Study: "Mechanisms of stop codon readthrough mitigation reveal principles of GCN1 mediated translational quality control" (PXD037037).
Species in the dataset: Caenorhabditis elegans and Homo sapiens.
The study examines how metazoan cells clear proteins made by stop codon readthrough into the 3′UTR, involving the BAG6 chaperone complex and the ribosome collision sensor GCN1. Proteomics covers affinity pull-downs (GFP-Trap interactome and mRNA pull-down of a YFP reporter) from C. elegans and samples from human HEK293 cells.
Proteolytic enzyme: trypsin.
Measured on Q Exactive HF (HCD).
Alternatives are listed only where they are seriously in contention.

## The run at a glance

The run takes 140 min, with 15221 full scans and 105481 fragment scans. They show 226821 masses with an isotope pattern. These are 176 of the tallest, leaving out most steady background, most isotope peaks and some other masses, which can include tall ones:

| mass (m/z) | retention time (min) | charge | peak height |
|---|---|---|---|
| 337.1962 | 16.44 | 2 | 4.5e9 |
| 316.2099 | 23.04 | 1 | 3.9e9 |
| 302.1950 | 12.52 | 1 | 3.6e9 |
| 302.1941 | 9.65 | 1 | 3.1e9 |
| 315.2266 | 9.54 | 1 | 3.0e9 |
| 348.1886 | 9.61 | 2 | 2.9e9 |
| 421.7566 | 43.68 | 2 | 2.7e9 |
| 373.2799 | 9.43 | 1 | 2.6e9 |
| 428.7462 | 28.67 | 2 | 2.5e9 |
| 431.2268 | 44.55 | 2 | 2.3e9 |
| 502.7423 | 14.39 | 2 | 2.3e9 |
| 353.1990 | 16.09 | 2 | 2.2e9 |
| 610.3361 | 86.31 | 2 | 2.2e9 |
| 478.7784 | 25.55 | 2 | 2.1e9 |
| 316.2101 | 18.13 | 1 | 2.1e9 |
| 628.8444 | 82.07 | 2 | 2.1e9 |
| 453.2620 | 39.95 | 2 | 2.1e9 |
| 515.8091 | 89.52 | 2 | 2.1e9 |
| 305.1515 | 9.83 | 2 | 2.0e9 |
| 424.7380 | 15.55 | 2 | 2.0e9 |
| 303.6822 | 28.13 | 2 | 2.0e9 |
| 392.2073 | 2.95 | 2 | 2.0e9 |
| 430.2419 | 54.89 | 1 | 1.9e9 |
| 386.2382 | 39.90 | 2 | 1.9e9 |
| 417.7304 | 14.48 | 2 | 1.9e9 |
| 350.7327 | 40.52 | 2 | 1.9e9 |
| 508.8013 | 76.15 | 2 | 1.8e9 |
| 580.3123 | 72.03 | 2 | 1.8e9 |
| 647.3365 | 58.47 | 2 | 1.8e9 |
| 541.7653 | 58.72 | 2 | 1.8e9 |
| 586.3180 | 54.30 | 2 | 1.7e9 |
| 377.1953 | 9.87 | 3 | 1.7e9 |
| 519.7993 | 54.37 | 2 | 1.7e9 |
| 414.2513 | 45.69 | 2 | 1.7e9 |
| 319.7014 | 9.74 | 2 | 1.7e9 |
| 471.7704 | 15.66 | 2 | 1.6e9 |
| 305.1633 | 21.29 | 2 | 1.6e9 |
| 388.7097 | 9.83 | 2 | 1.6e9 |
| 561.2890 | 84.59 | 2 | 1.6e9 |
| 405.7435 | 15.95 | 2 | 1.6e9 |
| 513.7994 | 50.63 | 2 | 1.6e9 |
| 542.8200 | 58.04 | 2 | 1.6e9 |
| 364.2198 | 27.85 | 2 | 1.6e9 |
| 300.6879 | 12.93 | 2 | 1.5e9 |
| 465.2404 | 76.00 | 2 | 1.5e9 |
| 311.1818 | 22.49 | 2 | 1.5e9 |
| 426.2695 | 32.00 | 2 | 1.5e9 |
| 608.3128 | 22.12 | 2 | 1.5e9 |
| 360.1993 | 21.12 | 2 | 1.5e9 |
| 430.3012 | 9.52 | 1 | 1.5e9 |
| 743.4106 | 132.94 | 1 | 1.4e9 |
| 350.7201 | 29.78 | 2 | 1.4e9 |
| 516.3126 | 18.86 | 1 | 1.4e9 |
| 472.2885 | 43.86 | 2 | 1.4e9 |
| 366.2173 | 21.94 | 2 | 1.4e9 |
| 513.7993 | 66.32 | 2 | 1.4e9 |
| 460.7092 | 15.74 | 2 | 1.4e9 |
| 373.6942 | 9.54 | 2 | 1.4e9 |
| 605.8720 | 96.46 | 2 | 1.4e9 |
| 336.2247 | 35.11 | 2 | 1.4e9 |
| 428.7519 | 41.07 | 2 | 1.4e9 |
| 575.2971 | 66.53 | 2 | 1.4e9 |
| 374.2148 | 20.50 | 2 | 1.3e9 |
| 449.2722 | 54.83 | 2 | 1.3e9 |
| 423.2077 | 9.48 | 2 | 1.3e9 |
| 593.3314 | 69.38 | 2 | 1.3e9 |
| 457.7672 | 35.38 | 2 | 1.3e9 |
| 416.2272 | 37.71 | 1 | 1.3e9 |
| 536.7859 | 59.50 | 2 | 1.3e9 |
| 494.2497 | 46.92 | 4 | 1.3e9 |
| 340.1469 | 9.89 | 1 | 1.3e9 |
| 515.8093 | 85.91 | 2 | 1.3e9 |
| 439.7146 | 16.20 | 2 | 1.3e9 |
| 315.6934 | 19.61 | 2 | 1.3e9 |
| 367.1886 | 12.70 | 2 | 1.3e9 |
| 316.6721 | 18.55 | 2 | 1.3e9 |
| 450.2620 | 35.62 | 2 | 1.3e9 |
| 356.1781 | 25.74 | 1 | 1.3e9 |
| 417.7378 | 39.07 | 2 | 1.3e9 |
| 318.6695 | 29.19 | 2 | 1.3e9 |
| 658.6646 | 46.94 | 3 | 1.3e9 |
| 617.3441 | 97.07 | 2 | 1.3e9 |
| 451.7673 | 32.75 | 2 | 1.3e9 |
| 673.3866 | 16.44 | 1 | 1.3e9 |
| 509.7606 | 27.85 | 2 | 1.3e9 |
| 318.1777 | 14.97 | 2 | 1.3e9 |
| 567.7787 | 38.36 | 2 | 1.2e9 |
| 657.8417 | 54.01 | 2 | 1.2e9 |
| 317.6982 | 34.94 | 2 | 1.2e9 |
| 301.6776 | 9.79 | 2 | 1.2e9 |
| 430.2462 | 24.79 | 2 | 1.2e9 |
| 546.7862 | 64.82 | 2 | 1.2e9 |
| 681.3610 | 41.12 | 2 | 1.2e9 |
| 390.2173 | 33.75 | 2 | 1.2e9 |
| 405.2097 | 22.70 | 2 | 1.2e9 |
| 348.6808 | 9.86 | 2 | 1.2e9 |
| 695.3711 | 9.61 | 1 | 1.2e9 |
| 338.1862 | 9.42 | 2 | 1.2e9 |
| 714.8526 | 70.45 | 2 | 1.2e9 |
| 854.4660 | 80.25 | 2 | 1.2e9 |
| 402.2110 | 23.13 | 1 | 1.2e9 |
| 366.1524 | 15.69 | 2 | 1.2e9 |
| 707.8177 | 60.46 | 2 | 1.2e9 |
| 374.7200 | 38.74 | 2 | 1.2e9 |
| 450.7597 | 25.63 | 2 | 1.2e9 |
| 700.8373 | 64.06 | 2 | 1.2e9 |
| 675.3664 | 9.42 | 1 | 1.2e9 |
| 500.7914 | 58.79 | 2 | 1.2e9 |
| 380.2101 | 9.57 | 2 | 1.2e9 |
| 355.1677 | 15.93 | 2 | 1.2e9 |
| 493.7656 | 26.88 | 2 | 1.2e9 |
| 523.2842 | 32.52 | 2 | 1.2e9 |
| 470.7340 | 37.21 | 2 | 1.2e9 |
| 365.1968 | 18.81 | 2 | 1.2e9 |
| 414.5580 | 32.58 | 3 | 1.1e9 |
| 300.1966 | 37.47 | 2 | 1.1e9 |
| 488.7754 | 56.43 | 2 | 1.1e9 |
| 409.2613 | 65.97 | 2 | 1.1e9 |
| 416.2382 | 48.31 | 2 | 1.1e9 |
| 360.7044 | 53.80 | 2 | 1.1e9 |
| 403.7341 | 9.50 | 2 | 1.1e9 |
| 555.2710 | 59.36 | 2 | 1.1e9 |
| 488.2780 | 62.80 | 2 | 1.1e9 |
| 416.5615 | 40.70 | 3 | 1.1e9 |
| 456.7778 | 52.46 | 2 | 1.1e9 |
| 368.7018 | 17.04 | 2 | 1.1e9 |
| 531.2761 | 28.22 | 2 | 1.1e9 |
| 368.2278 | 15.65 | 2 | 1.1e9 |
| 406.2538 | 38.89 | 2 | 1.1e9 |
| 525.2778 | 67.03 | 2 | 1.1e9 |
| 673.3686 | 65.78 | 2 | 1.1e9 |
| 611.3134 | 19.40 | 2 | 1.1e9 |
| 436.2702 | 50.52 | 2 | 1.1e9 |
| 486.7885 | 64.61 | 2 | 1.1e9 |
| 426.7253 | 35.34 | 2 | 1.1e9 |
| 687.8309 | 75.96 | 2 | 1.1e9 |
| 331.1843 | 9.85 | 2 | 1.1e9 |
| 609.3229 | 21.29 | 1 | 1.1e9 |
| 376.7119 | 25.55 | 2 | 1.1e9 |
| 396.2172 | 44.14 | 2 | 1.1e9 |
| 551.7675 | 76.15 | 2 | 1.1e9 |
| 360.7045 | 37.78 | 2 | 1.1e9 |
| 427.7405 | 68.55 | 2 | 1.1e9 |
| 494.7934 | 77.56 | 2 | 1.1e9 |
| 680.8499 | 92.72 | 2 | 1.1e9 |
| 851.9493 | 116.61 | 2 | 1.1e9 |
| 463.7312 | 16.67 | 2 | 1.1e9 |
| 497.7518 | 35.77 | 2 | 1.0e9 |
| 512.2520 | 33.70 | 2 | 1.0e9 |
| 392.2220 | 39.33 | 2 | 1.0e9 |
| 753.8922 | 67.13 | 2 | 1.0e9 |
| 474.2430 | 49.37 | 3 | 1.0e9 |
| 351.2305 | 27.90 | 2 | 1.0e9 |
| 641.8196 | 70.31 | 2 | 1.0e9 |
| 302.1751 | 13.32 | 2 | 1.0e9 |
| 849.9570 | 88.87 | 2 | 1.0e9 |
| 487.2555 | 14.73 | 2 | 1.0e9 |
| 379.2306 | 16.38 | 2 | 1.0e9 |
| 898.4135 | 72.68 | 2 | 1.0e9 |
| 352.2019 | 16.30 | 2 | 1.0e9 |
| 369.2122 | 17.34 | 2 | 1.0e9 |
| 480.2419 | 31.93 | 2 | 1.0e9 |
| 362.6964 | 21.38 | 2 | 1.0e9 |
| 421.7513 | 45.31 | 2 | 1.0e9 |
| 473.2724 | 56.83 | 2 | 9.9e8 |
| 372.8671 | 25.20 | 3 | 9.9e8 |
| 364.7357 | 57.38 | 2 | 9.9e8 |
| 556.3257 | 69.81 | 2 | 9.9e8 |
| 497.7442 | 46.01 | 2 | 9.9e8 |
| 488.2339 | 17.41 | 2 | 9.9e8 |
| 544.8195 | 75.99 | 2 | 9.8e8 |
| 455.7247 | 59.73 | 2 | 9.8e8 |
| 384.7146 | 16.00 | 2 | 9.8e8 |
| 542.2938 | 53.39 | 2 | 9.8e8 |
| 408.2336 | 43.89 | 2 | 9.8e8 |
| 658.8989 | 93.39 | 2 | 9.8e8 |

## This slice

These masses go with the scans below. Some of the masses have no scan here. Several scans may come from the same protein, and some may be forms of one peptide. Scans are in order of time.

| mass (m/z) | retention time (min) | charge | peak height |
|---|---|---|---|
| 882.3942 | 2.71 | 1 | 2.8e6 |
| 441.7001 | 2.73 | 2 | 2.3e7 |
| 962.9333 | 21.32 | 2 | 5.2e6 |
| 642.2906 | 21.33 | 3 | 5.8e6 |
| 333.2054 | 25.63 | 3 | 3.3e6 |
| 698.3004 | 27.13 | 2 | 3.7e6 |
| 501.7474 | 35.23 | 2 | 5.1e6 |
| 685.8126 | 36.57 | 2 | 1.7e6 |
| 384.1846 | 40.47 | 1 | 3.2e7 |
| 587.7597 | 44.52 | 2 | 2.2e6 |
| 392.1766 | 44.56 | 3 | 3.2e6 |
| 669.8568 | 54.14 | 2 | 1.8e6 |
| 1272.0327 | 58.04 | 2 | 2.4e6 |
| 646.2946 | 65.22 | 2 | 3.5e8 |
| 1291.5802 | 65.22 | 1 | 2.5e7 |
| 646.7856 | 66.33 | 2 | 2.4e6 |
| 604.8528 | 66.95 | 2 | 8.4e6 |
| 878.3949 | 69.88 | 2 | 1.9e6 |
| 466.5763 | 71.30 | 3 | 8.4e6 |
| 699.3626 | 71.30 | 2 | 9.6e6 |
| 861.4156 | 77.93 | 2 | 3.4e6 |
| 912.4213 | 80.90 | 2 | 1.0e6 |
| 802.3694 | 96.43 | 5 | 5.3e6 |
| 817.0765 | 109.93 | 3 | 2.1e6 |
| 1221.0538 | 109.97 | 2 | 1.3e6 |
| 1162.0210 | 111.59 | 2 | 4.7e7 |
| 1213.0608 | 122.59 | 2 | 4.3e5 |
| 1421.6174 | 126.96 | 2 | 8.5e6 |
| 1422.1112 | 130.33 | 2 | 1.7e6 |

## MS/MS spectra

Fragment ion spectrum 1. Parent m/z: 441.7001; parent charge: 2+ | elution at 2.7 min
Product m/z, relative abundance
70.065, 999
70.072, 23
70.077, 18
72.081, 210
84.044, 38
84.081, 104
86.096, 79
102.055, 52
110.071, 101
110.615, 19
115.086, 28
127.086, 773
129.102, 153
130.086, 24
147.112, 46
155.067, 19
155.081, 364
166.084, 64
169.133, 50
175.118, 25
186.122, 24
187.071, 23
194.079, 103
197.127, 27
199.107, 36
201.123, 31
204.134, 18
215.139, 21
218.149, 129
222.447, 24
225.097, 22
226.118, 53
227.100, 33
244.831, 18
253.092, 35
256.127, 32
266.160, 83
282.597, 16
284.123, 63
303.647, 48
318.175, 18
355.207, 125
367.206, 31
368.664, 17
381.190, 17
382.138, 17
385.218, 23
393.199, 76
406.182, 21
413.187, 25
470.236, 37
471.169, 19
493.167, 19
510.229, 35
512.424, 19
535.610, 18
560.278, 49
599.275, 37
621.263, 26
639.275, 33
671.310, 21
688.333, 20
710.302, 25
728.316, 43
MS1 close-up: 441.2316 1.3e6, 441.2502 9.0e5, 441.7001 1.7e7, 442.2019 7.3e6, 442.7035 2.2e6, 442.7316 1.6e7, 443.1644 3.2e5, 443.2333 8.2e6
Proposed peptide: GPEEDHKA
Estimated confidence: secure
Fragment matches:
mz,ion
218.15,y2
355.21,y3
470.24,y4
599.28,y5
728.32,y6
413.19,y7^2
155.08,b2
284.12,b3
201.12,y2-NH3
710.30,y6-H2O
127.09,a2
256.13,a3
199.11,int. PE-CO
225.10,int. DH-CO
227.10,int. PE
253.09,int. DH
266.16,int. HK
381.19,int. DHK
471.17,int. PEED
510.23,int. EDHK
70.07,imm P
84.04,imm E-H2O
84.08,imm K-NH3
102.06,imm E
110.07,imm H

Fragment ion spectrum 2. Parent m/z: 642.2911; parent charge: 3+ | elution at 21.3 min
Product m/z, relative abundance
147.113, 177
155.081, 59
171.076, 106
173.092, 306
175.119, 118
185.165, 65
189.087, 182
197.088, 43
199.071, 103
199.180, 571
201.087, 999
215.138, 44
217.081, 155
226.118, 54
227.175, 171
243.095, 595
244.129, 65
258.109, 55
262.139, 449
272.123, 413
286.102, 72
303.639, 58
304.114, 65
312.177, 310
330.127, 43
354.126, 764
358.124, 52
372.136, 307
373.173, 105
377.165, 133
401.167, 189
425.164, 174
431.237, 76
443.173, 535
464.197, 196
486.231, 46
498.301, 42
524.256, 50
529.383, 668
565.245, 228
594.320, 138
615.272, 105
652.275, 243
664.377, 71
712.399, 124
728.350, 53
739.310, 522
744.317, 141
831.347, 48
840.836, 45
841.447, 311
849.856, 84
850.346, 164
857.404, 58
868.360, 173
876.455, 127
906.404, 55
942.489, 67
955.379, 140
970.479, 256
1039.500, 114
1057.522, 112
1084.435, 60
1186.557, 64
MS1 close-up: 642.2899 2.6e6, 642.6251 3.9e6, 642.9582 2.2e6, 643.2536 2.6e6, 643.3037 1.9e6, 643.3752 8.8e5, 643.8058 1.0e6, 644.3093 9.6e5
Proposed peptide: LLAREEEESESSTSDDK
Estimated confidence: secure
Fragment matches:
mz,ion
147.11,y1
262.14,y2
377.17,y3
189.09,y3^2
464.20,y4
565.25,y5
652.28,y6
739.31,y7
868.36,y8
955.38,y9
1084.44,y10
849.86,y15^2
906.40,y16^2
227.18,b2
712.40,b6
841.45,b7
970.48,b8
1057.52,b9
1186.56,b10
244.13,y2-H2O
850.35,y8-H2O
840.84,y15-H2O^2
1039.50,b9-H2O
199.18,a2
942.49,a8
286.10,int. SES-H2O
304.11,int. SES
486.23,int. AREE

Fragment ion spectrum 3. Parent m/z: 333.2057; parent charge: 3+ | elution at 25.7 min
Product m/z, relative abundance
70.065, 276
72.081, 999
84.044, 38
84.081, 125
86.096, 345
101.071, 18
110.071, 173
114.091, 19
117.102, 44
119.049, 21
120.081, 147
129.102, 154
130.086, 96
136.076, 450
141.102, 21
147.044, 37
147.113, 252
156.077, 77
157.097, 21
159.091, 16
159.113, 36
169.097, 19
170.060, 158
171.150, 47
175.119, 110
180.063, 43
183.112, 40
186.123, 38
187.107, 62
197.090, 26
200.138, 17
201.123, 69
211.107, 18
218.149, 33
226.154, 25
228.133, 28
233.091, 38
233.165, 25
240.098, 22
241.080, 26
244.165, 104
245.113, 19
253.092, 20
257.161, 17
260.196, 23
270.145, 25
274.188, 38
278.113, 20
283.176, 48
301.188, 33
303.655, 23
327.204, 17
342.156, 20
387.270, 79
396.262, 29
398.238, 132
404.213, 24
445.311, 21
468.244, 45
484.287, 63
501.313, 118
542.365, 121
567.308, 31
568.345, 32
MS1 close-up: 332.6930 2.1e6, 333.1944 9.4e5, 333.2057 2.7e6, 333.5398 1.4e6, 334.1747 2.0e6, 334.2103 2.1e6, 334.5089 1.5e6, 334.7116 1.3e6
Proposed peptide: AGEVPKVGLK
Estimated confidence: probable
Fragment matches:
mz,ion
147.11,y1
260.20,y2
159.11,y3^2
129.10,y1-H2O
130.09,y1-NH3
240.10,b3-H2O
101.07,a2
327.20,prec-H2O^3
70.07,imm P
72.08,imm V
84.04,imm E-H2O
84.08,imm K-NH3
86.10,imm L/I

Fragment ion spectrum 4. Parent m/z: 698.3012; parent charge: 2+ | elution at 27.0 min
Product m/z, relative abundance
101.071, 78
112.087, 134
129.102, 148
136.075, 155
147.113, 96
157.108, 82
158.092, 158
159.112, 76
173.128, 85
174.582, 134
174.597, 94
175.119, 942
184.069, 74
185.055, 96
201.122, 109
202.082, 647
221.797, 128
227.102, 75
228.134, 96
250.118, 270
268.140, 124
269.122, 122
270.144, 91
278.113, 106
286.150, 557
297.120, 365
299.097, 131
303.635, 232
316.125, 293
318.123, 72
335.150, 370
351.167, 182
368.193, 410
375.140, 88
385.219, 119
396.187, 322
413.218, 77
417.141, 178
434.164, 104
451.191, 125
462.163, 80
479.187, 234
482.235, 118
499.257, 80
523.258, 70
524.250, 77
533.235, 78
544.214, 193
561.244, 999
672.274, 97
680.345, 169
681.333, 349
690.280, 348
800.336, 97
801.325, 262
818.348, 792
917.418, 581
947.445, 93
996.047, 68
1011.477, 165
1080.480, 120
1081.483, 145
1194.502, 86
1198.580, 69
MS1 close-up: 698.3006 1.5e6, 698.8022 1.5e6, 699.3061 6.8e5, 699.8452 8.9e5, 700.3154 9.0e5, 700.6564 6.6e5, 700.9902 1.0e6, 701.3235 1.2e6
Proposed peptide: SNNYVQEPEC(cam)R
Estimated confidence: secure
Fragment matches:
mz,ion
175.12,y1
335.15,y2
561.24,y4
690.28,y5
818.35,y6
917.42,y7
1080.48,y8
1194.50,y9
202.08,b2
316.13,b3
479.19,b4
157.11,y1-H2O
158.09,y1-NH3
318.12,y2-NH3
544.21,y4-NH3
672.27,y5-H2O
800.34,y6-H2O
801.33,y6-NH3
184.07,b2-H2O
185.06,b2-NH3
299.10,b3-NH3
462.16,b4-NH3
451.19,a4
227.10,int. EP
228.13,int. VQ
250.12,int. NY-CO
278.11,int. NY
101.07,imm Q
112.09,imm R-NH3
136.08,imm Y
1081.48,y8+i

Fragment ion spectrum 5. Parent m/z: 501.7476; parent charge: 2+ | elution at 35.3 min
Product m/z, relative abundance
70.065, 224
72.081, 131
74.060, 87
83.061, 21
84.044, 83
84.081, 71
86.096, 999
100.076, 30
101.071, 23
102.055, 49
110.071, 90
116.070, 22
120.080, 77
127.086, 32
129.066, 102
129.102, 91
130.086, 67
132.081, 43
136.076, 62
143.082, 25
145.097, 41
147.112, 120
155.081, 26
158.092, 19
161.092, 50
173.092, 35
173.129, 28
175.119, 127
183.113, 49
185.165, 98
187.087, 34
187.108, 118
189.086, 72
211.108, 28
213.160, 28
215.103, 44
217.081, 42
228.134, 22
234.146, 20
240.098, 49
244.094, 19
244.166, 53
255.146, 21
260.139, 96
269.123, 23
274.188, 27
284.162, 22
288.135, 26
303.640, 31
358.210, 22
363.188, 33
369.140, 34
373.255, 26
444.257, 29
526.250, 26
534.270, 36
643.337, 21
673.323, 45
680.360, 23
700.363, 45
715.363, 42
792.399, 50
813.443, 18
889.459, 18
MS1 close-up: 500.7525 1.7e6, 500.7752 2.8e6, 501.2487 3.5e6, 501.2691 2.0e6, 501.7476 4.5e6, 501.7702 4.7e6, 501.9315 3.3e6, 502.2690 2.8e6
Proposed peptide: TWEVENPK
Estimated confidence: secure
Fragment matches:
mz,ion
147.11,y1
244.17,y2
358.21,y3
715.36,y6
288.14,b2
129.10,y1-H2O
130.09,y1-NH3
74.06,a1
260.14,a2
70.07,imm P
72.08,imm V
84.04,imm E-H2O
84.08,imm K-NH3
102.06,imm E

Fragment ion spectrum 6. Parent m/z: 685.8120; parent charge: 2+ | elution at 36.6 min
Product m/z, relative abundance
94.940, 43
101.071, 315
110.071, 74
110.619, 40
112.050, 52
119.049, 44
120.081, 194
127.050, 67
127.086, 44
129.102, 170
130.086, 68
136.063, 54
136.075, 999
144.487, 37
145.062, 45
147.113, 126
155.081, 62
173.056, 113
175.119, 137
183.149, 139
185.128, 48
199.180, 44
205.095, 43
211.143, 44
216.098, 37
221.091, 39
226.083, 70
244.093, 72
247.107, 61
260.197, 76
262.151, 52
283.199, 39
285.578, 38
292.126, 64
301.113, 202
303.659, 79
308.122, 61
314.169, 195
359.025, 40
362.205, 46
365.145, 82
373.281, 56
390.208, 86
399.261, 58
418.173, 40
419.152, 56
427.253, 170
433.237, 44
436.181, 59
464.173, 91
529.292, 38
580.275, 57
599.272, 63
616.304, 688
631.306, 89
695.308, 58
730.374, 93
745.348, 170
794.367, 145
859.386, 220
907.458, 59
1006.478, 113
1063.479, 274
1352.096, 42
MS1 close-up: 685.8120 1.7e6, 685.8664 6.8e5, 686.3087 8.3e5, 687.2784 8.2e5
Proposed peptide: GDQYIVDM(ox)ANTK
Estimated confidence: secure
Fragment matches:
mz,ion
147.11,y1
362.21,y3
433.24,y4
580.28,y5
695.31,y6
794.37,y7
907.46,y8
173.06,b2
301.11,b3
464.17,b4
129.10,y1-H2O
130.09,y1-NH3
631.31,y6-CH4SO
730.37,y7-CH4SO
145.06,a2
436.18,a4
101.07,imm Q
136.08,imm Y

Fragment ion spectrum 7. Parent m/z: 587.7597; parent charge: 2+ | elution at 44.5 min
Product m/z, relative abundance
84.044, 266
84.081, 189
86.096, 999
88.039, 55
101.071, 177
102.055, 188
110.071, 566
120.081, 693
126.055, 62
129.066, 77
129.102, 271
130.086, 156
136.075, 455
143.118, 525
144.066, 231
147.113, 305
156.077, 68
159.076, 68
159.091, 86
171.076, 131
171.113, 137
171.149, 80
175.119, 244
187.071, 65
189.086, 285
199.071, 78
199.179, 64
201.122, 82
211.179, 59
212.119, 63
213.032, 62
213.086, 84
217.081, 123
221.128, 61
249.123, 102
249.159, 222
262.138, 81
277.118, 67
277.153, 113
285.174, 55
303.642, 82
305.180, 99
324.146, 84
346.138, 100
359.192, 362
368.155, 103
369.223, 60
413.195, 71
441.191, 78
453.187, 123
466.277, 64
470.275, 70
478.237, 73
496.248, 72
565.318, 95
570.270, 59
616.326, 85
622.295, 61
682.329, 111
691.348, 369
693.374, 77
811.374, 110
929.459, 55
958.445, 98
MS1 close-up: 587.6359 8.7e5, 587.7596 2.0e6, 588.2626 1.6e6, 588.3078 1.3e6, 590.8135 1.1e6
Proposed peptide: DTFEWHPDK
Estimated confidence: secure
Fragment matches:
mz,ion
147.11,y1
262.14,y2
359.19,y3
496.25,y4
682.33,y5
811.37,y6
958.45,y7
217.08,b2
129.10,y1-H2O
130.09,y1-NH3
478.24,y4-H2O
199.07,b2-H2O
346.14,b3-H2O
88.04,a1
189.09,a2
453.19,int. EWH
84.04,imm E-H2O
84.08,imm K-NH3
102.06,imm E
110.07,imm H
120.08,imm F
159.09,imm W

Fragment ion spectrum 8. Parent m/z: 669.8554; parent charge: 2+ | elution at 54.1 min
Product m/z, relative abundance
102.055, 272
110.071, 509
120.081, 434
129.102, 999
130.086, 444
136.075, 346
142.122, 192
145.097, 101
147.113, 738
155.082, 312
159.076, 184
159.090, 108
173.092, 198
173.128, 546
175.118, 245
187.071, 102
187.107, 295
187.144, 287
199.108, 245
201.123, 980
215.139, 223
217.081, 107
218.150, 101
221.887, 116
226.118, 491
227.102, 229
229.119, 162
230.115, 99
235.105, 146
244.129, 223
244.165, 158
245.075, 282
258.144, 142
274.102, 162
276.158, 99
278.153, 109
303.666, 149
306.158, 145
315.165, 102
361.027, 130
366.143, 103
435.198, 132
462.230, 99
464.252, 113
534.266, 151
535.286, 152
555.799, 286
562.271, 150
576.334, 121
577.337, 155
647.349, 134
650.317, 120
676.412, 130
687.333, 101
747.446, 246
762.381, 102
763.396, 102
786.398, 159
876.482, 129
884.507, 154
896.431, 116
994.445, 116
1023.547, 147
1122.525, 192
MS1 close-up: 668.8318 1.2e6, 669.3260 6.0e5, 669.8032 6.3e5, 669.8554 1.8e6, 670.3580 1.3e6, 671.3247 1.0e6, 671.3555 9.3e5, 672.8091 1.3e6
Proposed peptide: DLPEHAVLK(cm)MK
Estimated confidence: favoured
Fragment matches:
mz,ion
147.11,y1
278.15,y2
464.25,y3
577.34,y4
676.41,y5
747.45,y6
884.51,y7
555.80,y9^2
229.12,b2
762.38,b7
129.10,y1-H2O
130.09,y1-NH3
201.12,a2
435.20,int. PEHA
534.27,int. PEHAV
647.35,int. PEHAVL
102.06,imm E
110.07,imm H

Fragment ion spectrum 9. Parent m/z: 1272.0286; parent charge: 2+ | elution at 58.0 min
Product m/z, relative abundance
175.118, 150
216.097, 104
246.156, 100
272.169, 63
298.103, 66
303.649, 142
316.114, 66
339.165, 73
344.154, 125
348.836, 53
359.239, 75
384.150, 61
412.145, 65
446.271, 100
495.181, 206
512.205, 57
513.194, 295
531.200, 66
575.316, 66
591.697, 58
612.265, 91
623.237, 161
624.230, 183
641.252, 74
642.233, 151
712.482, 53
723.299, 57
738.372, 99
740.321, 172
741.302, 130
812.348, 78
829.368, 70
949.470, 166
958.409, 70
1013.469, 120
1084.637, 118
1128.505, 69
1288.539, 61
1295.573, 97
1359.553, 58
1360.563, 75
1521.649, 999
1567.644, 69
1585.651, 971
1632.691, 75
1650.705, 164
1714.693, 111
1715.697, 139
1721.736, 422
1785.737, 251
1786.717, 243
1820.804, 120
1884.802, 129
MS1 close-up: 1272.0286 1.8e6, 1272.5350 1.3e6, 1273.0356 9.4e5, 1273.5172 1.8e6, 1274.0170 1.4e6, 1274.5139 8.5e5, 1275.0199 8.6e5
Proposed peptide: EGENTQVAEPEAC(cam)DQM(ox)YESLAR
Estimated confidence: secure
Fragment matches:
mz,ion
175.12,y1
246.16,y2
359.24,y3
446.27,y4
575.32,y5
738.37,y6
1013.47,y8
1128.51,y9
1288.54,y10
1359.55,y11
1585.65,y13
1714.69,y14
1785.74,y15
1884.80,y16
316.11,b3
531.20,b5
829.37,b8
958.41,b9
949.47,y8-CH4SO
1295.57,y11-CH4SO
1567.64,y13-H2O
1650.71,y14-CH4SO
1721.74,y15-CH4SO
1820.80,y16-CH4SO
298.10,b3-H2O
412.15,b4-H2O
513.19,b5-H2O
641.25,b6-H2O
642.23,b6-NH3
740.32,b7-H2O
741.30,b7-NH3
812.35,b8-NH3
216.10,int. NT
344.15,int. NTQ
1360.56,y11+i
1715.70,y14+i

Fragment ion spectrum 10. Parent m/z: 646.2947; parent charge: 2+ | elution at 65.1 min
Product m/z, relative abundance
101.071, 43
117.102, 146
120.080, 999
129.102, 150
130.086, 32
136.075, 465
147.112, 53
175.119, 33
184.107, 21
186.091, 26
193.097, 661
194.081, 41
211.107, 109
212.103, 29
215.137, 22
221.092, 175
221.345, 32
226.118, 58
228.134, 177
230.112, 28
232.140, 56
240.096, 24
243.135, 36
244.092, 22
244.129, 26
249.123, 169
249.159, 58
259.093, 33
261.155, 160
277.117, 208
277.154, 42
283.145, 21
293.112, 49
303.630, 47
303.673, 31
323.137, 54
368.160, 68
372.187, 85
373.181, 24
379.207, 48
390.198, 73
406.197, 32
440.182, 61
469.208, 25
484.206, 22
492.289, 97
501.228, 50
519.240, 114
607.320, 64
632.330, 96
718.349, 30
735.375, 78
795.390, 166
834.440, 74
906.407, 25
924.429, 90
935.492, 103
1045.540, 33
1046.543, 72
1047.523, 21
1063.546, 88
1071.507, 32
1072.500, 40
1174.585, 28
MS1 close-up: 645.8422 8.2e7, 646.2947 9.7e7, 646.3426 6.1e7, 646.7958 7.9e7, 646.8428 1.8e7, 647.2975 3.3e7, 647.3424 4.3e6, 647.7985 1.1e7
Proposed peptide: GYFEYIEENK
Estimated confidence: secure
Fragment matches:
mz,ion
147.11,y1
261.16,y2
390.20,y3
519.24,y4
632.33,y5
795.39,y6
924.43,y7
1071.51,y8
221.09,b2
368.16,b3
129.10,y1-H2O
130.09,y1-NH3
244.13,y2-NH3
372.19,y3-H2O
501.23,y4-H2O
193.10,a2
215.14,int. IE-CO
243.14,int. IE
244.09,int. EN
249.12,int. FE-CO
249.16,int. YI-CO
259.09,int. EE
277.12,int. FE
277.15,int. YI
293.11,int. EY
406.20,int. EYI
440.18,int. YFE
120.08,imm F
136.08,imm Y
Probable second peptide in the scan: VQQTVQDLFGR, charge 2, m/z 645.84; its peaks: y1 175.12, b2 228.13, y2 232.14, y3 379.21, y4 492.29, y5 607.32, y6 735.38, y7 834.44, y8 935.49, y9 1063.55

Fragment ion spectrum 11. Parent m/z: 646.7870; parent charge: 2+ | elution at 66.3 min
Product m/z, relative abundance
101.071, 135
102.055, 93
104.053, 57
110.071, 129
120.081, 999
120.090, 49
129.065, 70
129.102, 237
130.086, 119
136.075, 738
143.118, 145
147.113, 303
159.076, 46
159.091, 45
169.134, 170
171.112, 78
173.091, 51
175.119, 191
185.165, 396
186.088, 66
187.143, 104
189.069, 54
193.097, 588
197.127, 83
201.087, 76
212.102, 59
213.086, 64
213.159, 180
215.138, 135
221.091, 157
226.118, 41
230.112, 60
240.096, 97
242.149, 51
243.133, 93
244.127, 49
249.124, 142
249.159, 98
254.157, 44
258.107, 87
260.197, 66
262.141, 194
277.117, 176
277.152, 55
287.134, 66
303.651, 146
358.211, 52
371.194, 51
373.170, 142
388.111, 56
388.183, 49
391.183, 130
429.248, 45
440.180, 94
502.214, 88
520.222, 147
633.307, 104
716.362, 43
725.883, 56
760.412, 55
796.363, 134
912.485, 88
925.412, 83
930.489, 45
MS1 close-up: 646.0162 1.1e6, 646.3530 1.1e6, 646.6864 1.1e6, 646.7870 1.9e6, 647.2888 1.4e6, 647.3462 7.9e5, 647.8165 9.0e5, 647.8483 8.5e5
Against scan 10, the neutral mass is about 0.98 Da heavier. Recurring here: scan 10's b2 and y1. Shifted by that mass: scan 10's y2 to 262.14, y3 to 391.18, y4 to 520.22, y5 to 633.31, y6 to 796.36.
Proposed peptide: GYFEYIEEN(deam)K
Estimated confidence: secure
Fragment matches:
mz,ion
147.11,y1
262.14,y2
391.18,y3
520.22,y4
633.31,y5
796.36,y6
925.41,y7
221.09,b2
129.10,y1-H2O
130.09,y1-NH3
244.13,y2-H2O
373.17,y3-H2O
502.21,y4-H2O
193.10,a2
215.14,int. IE-CO
243.13,int. IE
249.12,int. FE-CO
249.16,int. YI-CO
277.12,int. FE
277.15,int. YI
440.18,int. YFE
102.06,imm E
120.08,imm F
136.08,imm Y

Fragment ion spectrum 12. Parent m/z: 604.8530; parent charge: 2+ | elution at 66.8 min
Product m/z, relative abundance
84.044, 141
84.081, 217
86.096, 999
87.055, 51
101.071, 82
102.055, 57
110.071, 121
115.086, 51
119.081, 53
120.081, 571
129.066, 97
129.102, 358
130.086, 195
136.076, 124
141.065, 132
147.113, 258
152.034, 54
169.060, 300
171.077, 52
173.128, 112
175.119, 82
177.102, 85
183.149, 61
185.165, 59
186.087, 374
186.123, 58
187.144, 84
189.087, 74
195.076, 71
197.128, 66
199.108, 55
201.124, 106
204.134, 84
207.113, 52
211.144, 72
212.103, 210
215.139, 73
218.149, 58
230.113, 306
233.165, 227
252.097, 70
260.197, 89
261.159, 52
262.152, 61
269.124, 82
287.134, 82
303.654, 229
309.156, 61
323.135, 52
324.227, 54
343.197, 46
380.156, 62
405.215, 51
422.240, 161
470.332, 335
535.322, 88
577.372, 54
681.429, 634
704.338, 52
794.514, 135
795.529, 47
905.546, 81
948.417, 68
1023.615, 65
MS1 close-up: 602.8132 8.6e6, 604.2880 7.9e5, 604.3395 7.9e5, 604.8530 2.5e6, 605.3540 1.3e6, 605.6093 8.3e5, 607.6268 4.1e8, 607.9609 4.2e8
Proposed peptide: GQTQIPNPLLK
Estimated confidence: secure
Fragment matches:
mz,ion
147.11,y1
260.20,y2
470.33,y4
681.43,y6
794.51,y7
1023.62,y9
186.09,b2
287.13,b3
129.10,y1-H2O
130.09,y1-NH3
905.55,y8-NH3
169.06,b2-NH3
269.12,b3-H2O
183.15,int. IP-CO
211.14,int. IP
212.10,int. PN
230.11,int. QT
309.16,int. PNP
324.23,int. PLL
343.20,int. TQI
422.24,int. IPNP
535.32,int. PNPLL
84.04,imm Q-NH3
84.08,imm K-NH3
86.10,imm L/I
87.06,imm N
101.07,imm Q

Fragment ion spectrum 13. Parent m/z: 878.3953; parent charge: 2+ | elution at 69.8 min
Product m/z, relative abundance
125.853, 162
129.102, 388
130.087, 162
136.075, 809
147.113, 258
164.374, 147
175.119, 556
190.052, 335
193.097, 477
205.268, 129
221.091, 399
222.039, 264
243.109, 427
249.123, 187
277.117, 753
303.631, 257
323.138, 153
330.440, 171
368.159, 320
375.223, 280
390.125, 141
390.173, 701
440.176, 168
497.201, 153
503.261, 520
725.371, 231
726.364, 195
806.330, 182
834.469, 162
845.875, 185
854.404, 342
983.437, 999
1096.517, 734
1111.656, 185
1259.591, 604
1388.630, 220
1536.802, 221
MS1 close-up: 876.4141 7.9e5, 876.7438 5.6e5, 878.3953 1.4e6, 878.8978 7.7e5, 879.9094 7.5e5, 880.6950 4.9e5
Compared with scan 10, the neutral mass is about 464.20 Da heavier. The peaks in common include scan 10's b2 and b3. Shifted by that mass: scan 10's y3 to 854.40 (y6 here), y4 to 983.44 (y7 here), y5 to 1096.52 (y8 here), y6 to 1259.59 (y9 here), y7 to 1388.63 (y10 here).
Proposed peptide: GYFEYIEENK(cm)YSR
Estimated confidence: favoured
Fragment matches:
mz,ion
175.12,y1
854.40,y6
983.44,y7
1096.52,y8
1259.59,y9
1388.63,y10
221.09,b2
368.16,b3
497.20,b4
193.10,a2
249.12,int. FE-CO
277.12,int. FE
136.08,imm Y

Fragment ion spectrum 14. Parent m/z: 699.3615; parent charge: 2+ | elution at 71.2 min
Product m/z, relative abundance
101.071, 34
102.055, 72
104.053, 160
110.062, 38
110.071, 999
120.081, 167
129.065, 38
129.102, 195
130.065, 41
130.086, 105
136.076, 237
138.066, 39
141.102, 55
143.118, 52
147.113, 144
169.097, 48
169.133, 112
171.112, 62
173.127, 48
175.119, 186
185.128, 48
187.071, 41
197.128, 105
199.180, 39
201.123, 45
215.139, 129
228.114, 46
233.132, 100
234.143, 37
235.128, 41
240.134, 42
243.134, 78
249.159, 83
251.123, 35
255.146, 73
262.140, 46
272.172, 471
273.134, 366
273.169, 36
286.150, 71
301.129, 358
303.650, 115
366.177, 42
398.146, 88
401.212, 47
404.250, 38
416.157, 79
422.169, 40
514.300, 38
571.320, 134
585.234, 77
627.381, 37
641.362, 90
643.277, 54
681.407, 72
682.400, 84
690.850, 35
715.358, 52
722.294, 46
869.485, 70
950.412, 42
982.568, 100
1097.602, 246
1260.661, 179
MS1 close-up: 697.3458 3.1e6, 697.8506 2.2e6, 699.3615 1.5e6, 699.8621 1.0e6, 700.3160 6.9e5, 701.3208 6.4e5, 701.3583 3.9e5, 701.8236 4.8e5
Proposed peptide: HYDLNQLLEPR
Estimated confidence: secure
Fragment matches:
mz,ion
175.12,y1
272.17,y2
401.21,y3
514.30,y4
627.38,y5
869.49,y7
982.57,y8
1097.60,y9
1260.66,y10
301.13,b2
416.16,b3
643.28,b5
255.15,y2-NH3
398.15,b3-H2O
273.13,a2
690.85,prec-NH3^2
215.14,int. LE-CO
243.13,int. LE
101.07,imm Q
102.06,imm E
110.07,imm H
136.08,imm Y

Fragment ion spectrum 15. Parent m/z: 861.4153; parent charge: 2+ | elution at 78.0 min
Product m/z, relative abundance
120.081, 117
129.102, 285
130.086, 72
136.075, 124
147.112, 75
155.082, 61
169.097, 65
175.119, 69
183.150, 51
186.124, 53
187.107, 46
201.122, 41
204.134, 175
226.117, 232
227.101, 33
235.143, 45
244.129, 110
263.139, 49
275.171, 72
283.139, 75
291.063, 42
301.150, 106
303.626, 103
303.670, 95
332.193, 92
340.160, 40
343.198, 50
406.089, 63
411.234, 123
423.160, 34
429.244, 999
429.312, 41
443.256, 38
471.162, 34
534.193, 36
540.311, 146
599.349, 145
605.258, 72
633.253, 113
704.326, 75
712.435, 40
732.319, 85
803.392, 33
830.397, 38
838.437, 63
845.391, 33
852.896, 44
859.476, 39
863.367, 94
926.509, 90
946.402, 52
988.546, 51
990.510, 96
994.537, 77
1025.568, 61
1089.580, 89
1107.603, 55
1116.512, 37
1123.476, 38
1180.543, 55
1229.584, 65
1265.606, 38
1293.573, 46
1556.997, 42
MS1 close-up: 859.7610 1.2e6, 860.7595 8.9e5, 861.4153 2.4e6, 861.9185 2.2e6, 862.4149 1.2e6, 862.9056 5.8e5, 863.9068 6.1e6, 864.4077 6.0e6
Proposed peptide: KDC(cam)EVVMM(ox)IGLPGAGK via the M+1 peak
Estimated confidence: favoured
Also possible: KDC(cam)EVVM(ox)MIGLPGAGK via the M+1 peak [outside chance]
Fragment matches (first sequence):
mz,ion
147.11,y1
204.13,y2
275.17,y3
332.19,y4
429.24,y5
599.35,y7
712.44,y8
859.48,y9
990.51,y10
1089.58,y11
244.13,b2
129.10,y1-H2O
130.09,y1-NH3
186.12,y2-H2O
187.11,y2-NH3
926.51,y10-CH4SO
226.12,b2-H2O
227.10,b2-NH3
155.08,int. PG
283.14,int. PGAG

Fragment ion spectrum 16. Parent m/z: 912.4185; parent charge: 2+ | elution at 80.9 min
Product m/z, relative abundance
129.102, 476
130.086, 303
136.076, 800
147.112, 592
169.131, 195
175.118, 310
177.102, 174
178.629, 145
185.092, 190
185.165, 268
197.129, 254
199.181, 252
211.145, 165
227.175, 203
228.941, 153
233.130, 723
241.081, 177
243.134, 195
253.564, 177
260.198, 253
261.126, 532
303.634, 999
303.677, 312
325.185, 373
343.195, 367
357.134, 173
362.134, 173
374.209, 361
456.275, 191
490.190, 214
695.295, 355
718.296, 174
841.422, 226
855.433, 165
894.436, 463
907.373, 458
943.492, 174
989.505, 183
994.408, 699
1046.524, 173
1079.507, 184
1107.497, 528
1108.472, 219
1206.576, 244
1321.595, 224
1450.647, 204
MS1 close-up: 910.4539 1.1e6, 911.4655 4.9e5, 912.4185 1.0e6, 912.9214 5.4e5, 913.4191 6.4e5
Proposed peptide: M(ox)IIEDVLSPDTC(cam)VC(cam)R
Estimated confidence: secure
Fragment matches:
mz,ion
175.12,y1
695.30,y5
907.37,y7
994.41,y8
1107.50,y9
1206.58,y10
1321.60,y11
1450.65,y12
261.13,b2
374.21,b3
197.13,b2-CH4SO
233.13,a2

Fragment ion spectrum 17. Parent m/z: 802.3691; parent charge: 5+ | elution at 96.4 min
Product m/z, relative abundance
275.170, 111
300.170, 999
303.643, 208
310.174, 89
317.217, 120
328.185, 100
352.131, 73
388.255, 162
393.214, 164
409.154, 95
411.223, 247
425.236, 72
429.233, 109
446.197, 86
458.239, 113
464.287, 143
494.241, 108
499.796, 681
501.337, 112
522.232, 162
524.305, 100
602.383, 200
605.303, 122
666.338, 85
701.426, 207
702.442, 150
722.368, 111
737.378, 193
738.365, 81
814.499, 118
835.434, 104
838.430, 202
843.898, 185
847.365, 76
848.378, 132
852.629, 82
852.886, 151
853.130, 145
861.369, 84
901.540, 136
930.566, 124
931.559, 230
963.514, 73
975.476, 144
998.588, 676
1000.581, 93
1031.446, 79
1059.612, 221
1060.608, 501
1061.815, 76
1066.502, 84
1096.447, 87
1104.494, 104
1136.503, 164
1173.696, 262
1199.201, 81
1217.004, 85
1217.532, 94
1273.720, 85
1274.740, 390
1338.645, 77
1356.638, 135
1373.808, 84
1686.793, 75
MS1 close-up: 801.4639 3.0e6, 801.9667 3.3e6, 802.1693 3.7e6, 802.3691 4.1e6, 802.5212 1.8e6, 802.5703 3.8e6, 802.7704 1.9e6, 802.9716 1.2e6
Proposed peptide: LWLGEPEGTATDRWYDEYHPEEDLQHTASDFVAK via the M+2 peak
Estimated confidence: probable
Fragment matches:
mz,ion
317.22,y3
464.29,y4
666.34,y6
737.38,y7
838.43,y8
975.48,y9
1686.79,y15
843.90,y15^2
1136.50,y29^3
300.17,b2

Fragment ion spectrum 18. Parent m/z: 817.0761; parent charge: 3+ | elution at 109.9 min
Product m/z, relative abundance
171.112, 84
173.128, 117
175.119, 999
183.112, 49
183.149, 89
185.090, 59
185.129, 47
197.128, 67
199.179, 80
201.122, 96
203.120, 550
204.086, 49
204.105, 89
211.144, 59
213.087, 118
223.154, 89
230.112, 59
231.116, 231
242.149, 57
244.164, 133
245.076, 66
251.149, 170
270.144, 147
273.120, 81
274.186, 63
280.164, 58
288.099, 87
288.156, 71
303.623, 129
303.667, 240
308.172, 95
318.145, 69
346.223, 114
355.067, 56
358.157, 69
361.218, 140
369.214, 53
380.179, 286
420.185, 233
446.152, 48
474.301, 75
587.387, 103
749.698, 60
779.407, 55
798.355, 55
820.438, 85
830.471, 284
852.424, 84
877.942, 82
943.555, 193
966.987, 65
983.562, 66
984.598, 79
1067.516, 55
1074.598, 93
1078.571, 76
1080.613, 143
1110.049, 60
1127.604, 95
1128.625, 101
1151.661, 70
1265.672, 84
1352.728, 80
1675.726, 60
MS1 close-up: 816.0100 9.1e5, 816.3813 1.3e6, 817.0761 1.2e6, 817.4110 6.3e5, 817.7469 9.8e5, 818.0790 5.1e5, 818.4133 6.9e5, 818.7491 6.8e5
Proposed peptide: VMSSLLDM(ox)GFSNAHINELLSVR
Estimated confidence: secure
Fragment matches:
mz,ion
175.12,y1
274.19,y2
361.22,y3
474.30,y4
587.39,y5
830.47,y7
943.56,y8
1080.61,y9
1151.66,y10
1352.73,y12
852.42,y15^2
1110.05,y20^2
231.12,b2
318.15,b3
203.12,a2
173.13,int. SL-CO
183.11,int. SL-H2O
201.12,int. SL
223.15,int. HI-CO
251.15,int. HI
270.14,int. SSL-H2O
273.12,int. SNA
288.16,int. SSL
420.19,int. FSNA

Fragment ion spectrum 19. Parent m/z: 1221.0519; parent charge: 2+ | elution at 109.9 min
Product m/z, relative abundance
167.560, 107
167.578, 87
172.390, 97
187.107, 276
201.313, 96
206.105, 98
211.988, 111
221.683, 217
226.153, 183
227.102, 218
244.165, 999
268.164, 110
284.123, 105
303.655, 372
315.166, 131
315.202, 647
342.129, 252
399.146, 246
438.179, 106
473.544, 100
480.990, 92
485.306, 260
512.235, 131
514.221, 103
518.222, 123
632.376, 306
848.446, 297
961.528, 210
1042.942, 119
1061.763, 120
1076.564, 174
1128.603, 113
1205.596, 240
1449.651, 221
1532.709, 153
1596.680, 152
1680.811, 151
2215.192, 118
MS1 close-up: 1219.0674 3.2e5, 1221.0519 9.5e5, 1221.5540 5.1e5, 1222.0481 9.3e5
Proposed peptide: SVLGPEDFM(ox)DEEDLSEFGIAPK
Estimated confidence: secure
Fragment matches:
mz,ion
244.17,y2
315.20,y3
485.31,y5
632.38,y6
848.45,y8
961.53,y9
1076.56,y10
1205.60,y11
1449.65,y13
1596.68,y14
1042.94,y18^2
187.11,b2
226.15,y2-H2O
1532.71,y14-CH4SO
227.10,int. PE
268.16,int. LGP
284.12,int. GPE
342.13,int. PED
399.15,int. GPED

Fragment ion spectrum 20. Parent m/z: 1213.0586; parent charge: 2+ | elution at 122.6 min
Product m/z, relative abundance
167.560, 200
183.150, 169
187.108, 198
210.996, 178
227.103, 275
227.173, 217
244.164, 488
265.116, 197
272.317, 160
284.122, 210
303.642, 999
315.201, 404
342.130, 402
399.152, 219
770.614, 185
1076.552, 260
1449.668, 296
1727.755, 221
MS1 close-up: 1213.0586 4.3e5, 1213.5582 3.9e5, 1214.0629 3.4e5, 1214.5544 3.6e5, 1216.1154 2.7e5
Compared with scan 19, this peptide measures about 15.99 Da lighter. The peaks in common include scan 19's b2, y2, y3, y10 and y13.
Proposed peptide: SVLGPEDFMDEEDLSEFGIAPK
Estimated confidence: probable
Fragment matches:
mz,ion
244.16,y2
315.20,y3
1076.55,y10
1449.67,y13
1727.76,y15
187.11,b2
284.12,int. GPE
342.13,int. PED
399.15,int. GPED

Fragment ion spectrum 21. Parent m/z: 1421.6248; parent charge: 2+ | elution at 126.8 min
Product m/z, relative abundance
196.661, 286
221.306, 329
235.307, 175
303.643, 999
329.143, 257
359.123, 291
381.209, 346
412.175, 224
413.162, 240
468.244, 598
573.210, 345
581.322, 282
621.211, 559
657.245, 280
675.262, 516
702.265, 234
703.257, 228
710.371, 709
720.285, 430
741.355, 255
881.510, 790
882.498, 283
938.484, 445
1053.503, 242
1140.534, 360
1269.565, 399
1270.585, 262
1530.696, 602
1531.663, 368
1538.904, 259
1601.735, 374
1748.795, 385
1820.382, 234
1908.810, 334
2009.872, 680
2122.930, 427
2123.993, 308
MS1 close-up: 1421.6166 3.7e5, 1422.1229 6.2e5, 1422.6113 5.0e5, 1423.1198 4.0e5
Proposed peptide: FDENDVITC(cam)FANFESDEVELSYAK
Estimated confidence: secure
Fragment matches:
mz,ion
381.21,y3
468.24,y4
581.32,y5
710.37,y6
938.48,y8
1053.50,y9
1140.53,y10
1269.57,y11
1530.70,y13
1601.74,y14
1748.80,y15
1908.81,y16
2009.87,y17
2122.93,y18
621.21,b5
720.29,b6
702.27,b6-H2O
703.26,b6-NH3
329.14,int. NDV

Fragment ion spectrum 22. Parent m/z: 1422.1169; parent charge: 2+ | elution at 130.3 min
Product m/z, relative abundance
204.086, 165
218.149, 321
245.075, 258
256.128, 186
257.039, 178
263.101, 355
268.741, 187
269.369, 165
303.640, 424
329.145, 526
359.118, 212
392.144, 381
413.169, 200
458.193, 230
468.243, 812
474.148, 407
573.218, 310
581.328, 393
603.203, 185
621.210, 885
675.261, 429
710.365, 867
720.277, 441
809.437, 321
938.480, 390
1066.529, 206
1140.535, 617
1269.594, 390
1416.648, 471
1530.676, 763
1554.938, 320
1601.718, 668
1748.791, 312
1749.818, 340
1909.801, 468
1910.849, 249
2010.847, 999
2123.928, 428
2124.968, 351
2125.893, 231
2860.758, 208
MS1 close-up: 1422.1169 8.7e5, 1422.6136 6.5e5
Proposed peptide: no peptide assigned

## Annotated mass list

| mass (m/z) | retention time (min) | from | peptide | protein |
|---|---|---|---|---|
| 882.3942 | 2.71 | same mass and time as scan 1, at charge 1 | GPEEDHKA | UQCC2 |
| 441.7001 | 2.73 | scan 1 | GPEEDHKA | UQCC2 |
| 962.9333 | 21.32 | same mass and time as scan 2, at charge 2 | LLAREEEESESSTSDDK | MTERF4 |
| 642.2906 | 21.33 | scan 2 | LLAREEEESESSTSDDK | MTERF4 |
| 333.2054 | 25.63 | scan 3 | AGEVPKVGLK | CDK5RAP2 |
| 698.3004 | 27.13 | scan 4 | SNNYVQEPEC(cam)R | MTERF4 |
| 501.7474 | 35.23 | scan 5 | TWEVENPK | WDR70 |
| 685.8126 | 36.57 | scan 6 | GDQYIVDM(ox)ANTK | WDR70 |
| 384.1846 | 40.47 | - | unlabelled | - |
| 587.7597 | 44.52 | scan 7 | DTFEWHPDK | GPATCH1 |
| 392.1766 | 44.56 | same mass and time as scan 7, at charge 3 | DTFEWHPDK | GPATCH1 |
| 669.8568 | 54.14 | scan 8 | DLPEHAVLK(cm)MK (uncertain) | HNRNPU, if the peptide is right |
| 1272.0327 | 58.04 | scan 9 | EGENTQVAEPEAC(cam)DQM(ox)YESLAR | UQCC2 |
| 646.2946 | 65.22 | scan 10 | GYFEYIEENK | HNRNPU |
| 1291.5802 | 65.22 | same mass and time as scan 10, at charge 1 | GYFEYIEENK | HNRNPU |
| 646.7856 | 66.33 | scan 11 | GYFEYIEEN(deam)K | HNRNPU |
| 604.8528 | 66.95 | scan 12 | GQTQIPNPLLK | MTERF4 |
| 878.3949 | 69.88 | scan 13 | GYFEYIEENK(cm)YSR (uncertain) | HNRNPU, if the peptide is right |
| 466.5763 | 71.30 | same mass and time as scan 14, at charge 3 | HYDLNQLLEPR | NUP98 |
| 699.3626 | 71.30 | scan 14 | HYDLNQLLEPR | NUP98 |
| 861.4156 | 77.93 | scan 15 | KDC(cam)EVVMM(ox)IGLPGAGK via the M+1 peak (site uncertain) | HNRNPU |
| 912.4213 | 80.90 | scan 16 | M(ox)IIEDVLSPDTC(cam)VC(cam)R | GPKOW |
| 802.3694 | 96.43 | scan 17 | LWLGEPEGTATDRWYDEYHPEEDLQHTASDFVAK via the M+2 peak | PEX5 |
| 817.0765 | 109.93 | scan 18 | VMSSLLDM(ox)GFSNAHINELLSVR | MTERF4 |
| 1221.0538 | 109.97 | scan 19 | SVLGPEDFM(ox)DEEDLSEFGIAPK | GPATCH1 |
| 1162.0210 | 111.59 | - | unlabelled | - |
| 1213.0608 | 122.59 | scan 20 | SVLGPEDFMDEEDLSEFGIAPK | GPATCH1 |
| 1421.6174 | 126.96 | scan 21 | FDENDVITC(cam)FANFESDEVELSYAK | HNRNPU |
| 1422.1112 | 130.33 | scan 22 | unlabelled | - |

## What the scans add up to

- Scans 1 and 9: 2 peptides of Ubiquinol-cytochrome c reductase complex assembly factor 2 (UQCC2, Q9BRT2, Homo sapiens). These scans cover residues 41-62 and 119-126 of its 126 residues.
- Scans 2, 4, 12 and 18: 4 peptides of Transcription termination factor 4, mitochondrial (MTERF4, Q7Z6M4, Homo sapiens). These scans cover residues 60-70, 95-116, 281-291 and 319-335 of its 381 residues.
- Scans 5 and 6: 2 peptides of WD repeat-containing protein 70 (WDR70, Q9NW82, Homo sapiens). These scans cover residues 269-280 and 310-317 of its 654 residues.
- Scans 7, 19 and 20: 2 peptides of G patch domain-containing protein 1 (GPATCH1, Q9BRR8, Homo sapiens). These scans cover residues 87-108 and 609-617 of its 931 residues.
- Scans 10, 11, 15 and 21: 3 peptides of Heterogeneous nuclear ribonucleoprotein U (HNRNPU, Q00839, Homo sapiens). These scans cover residues 256-265, 400-423 and 495-510 of its 825 residues. Scans 8 and 13 may belong here too.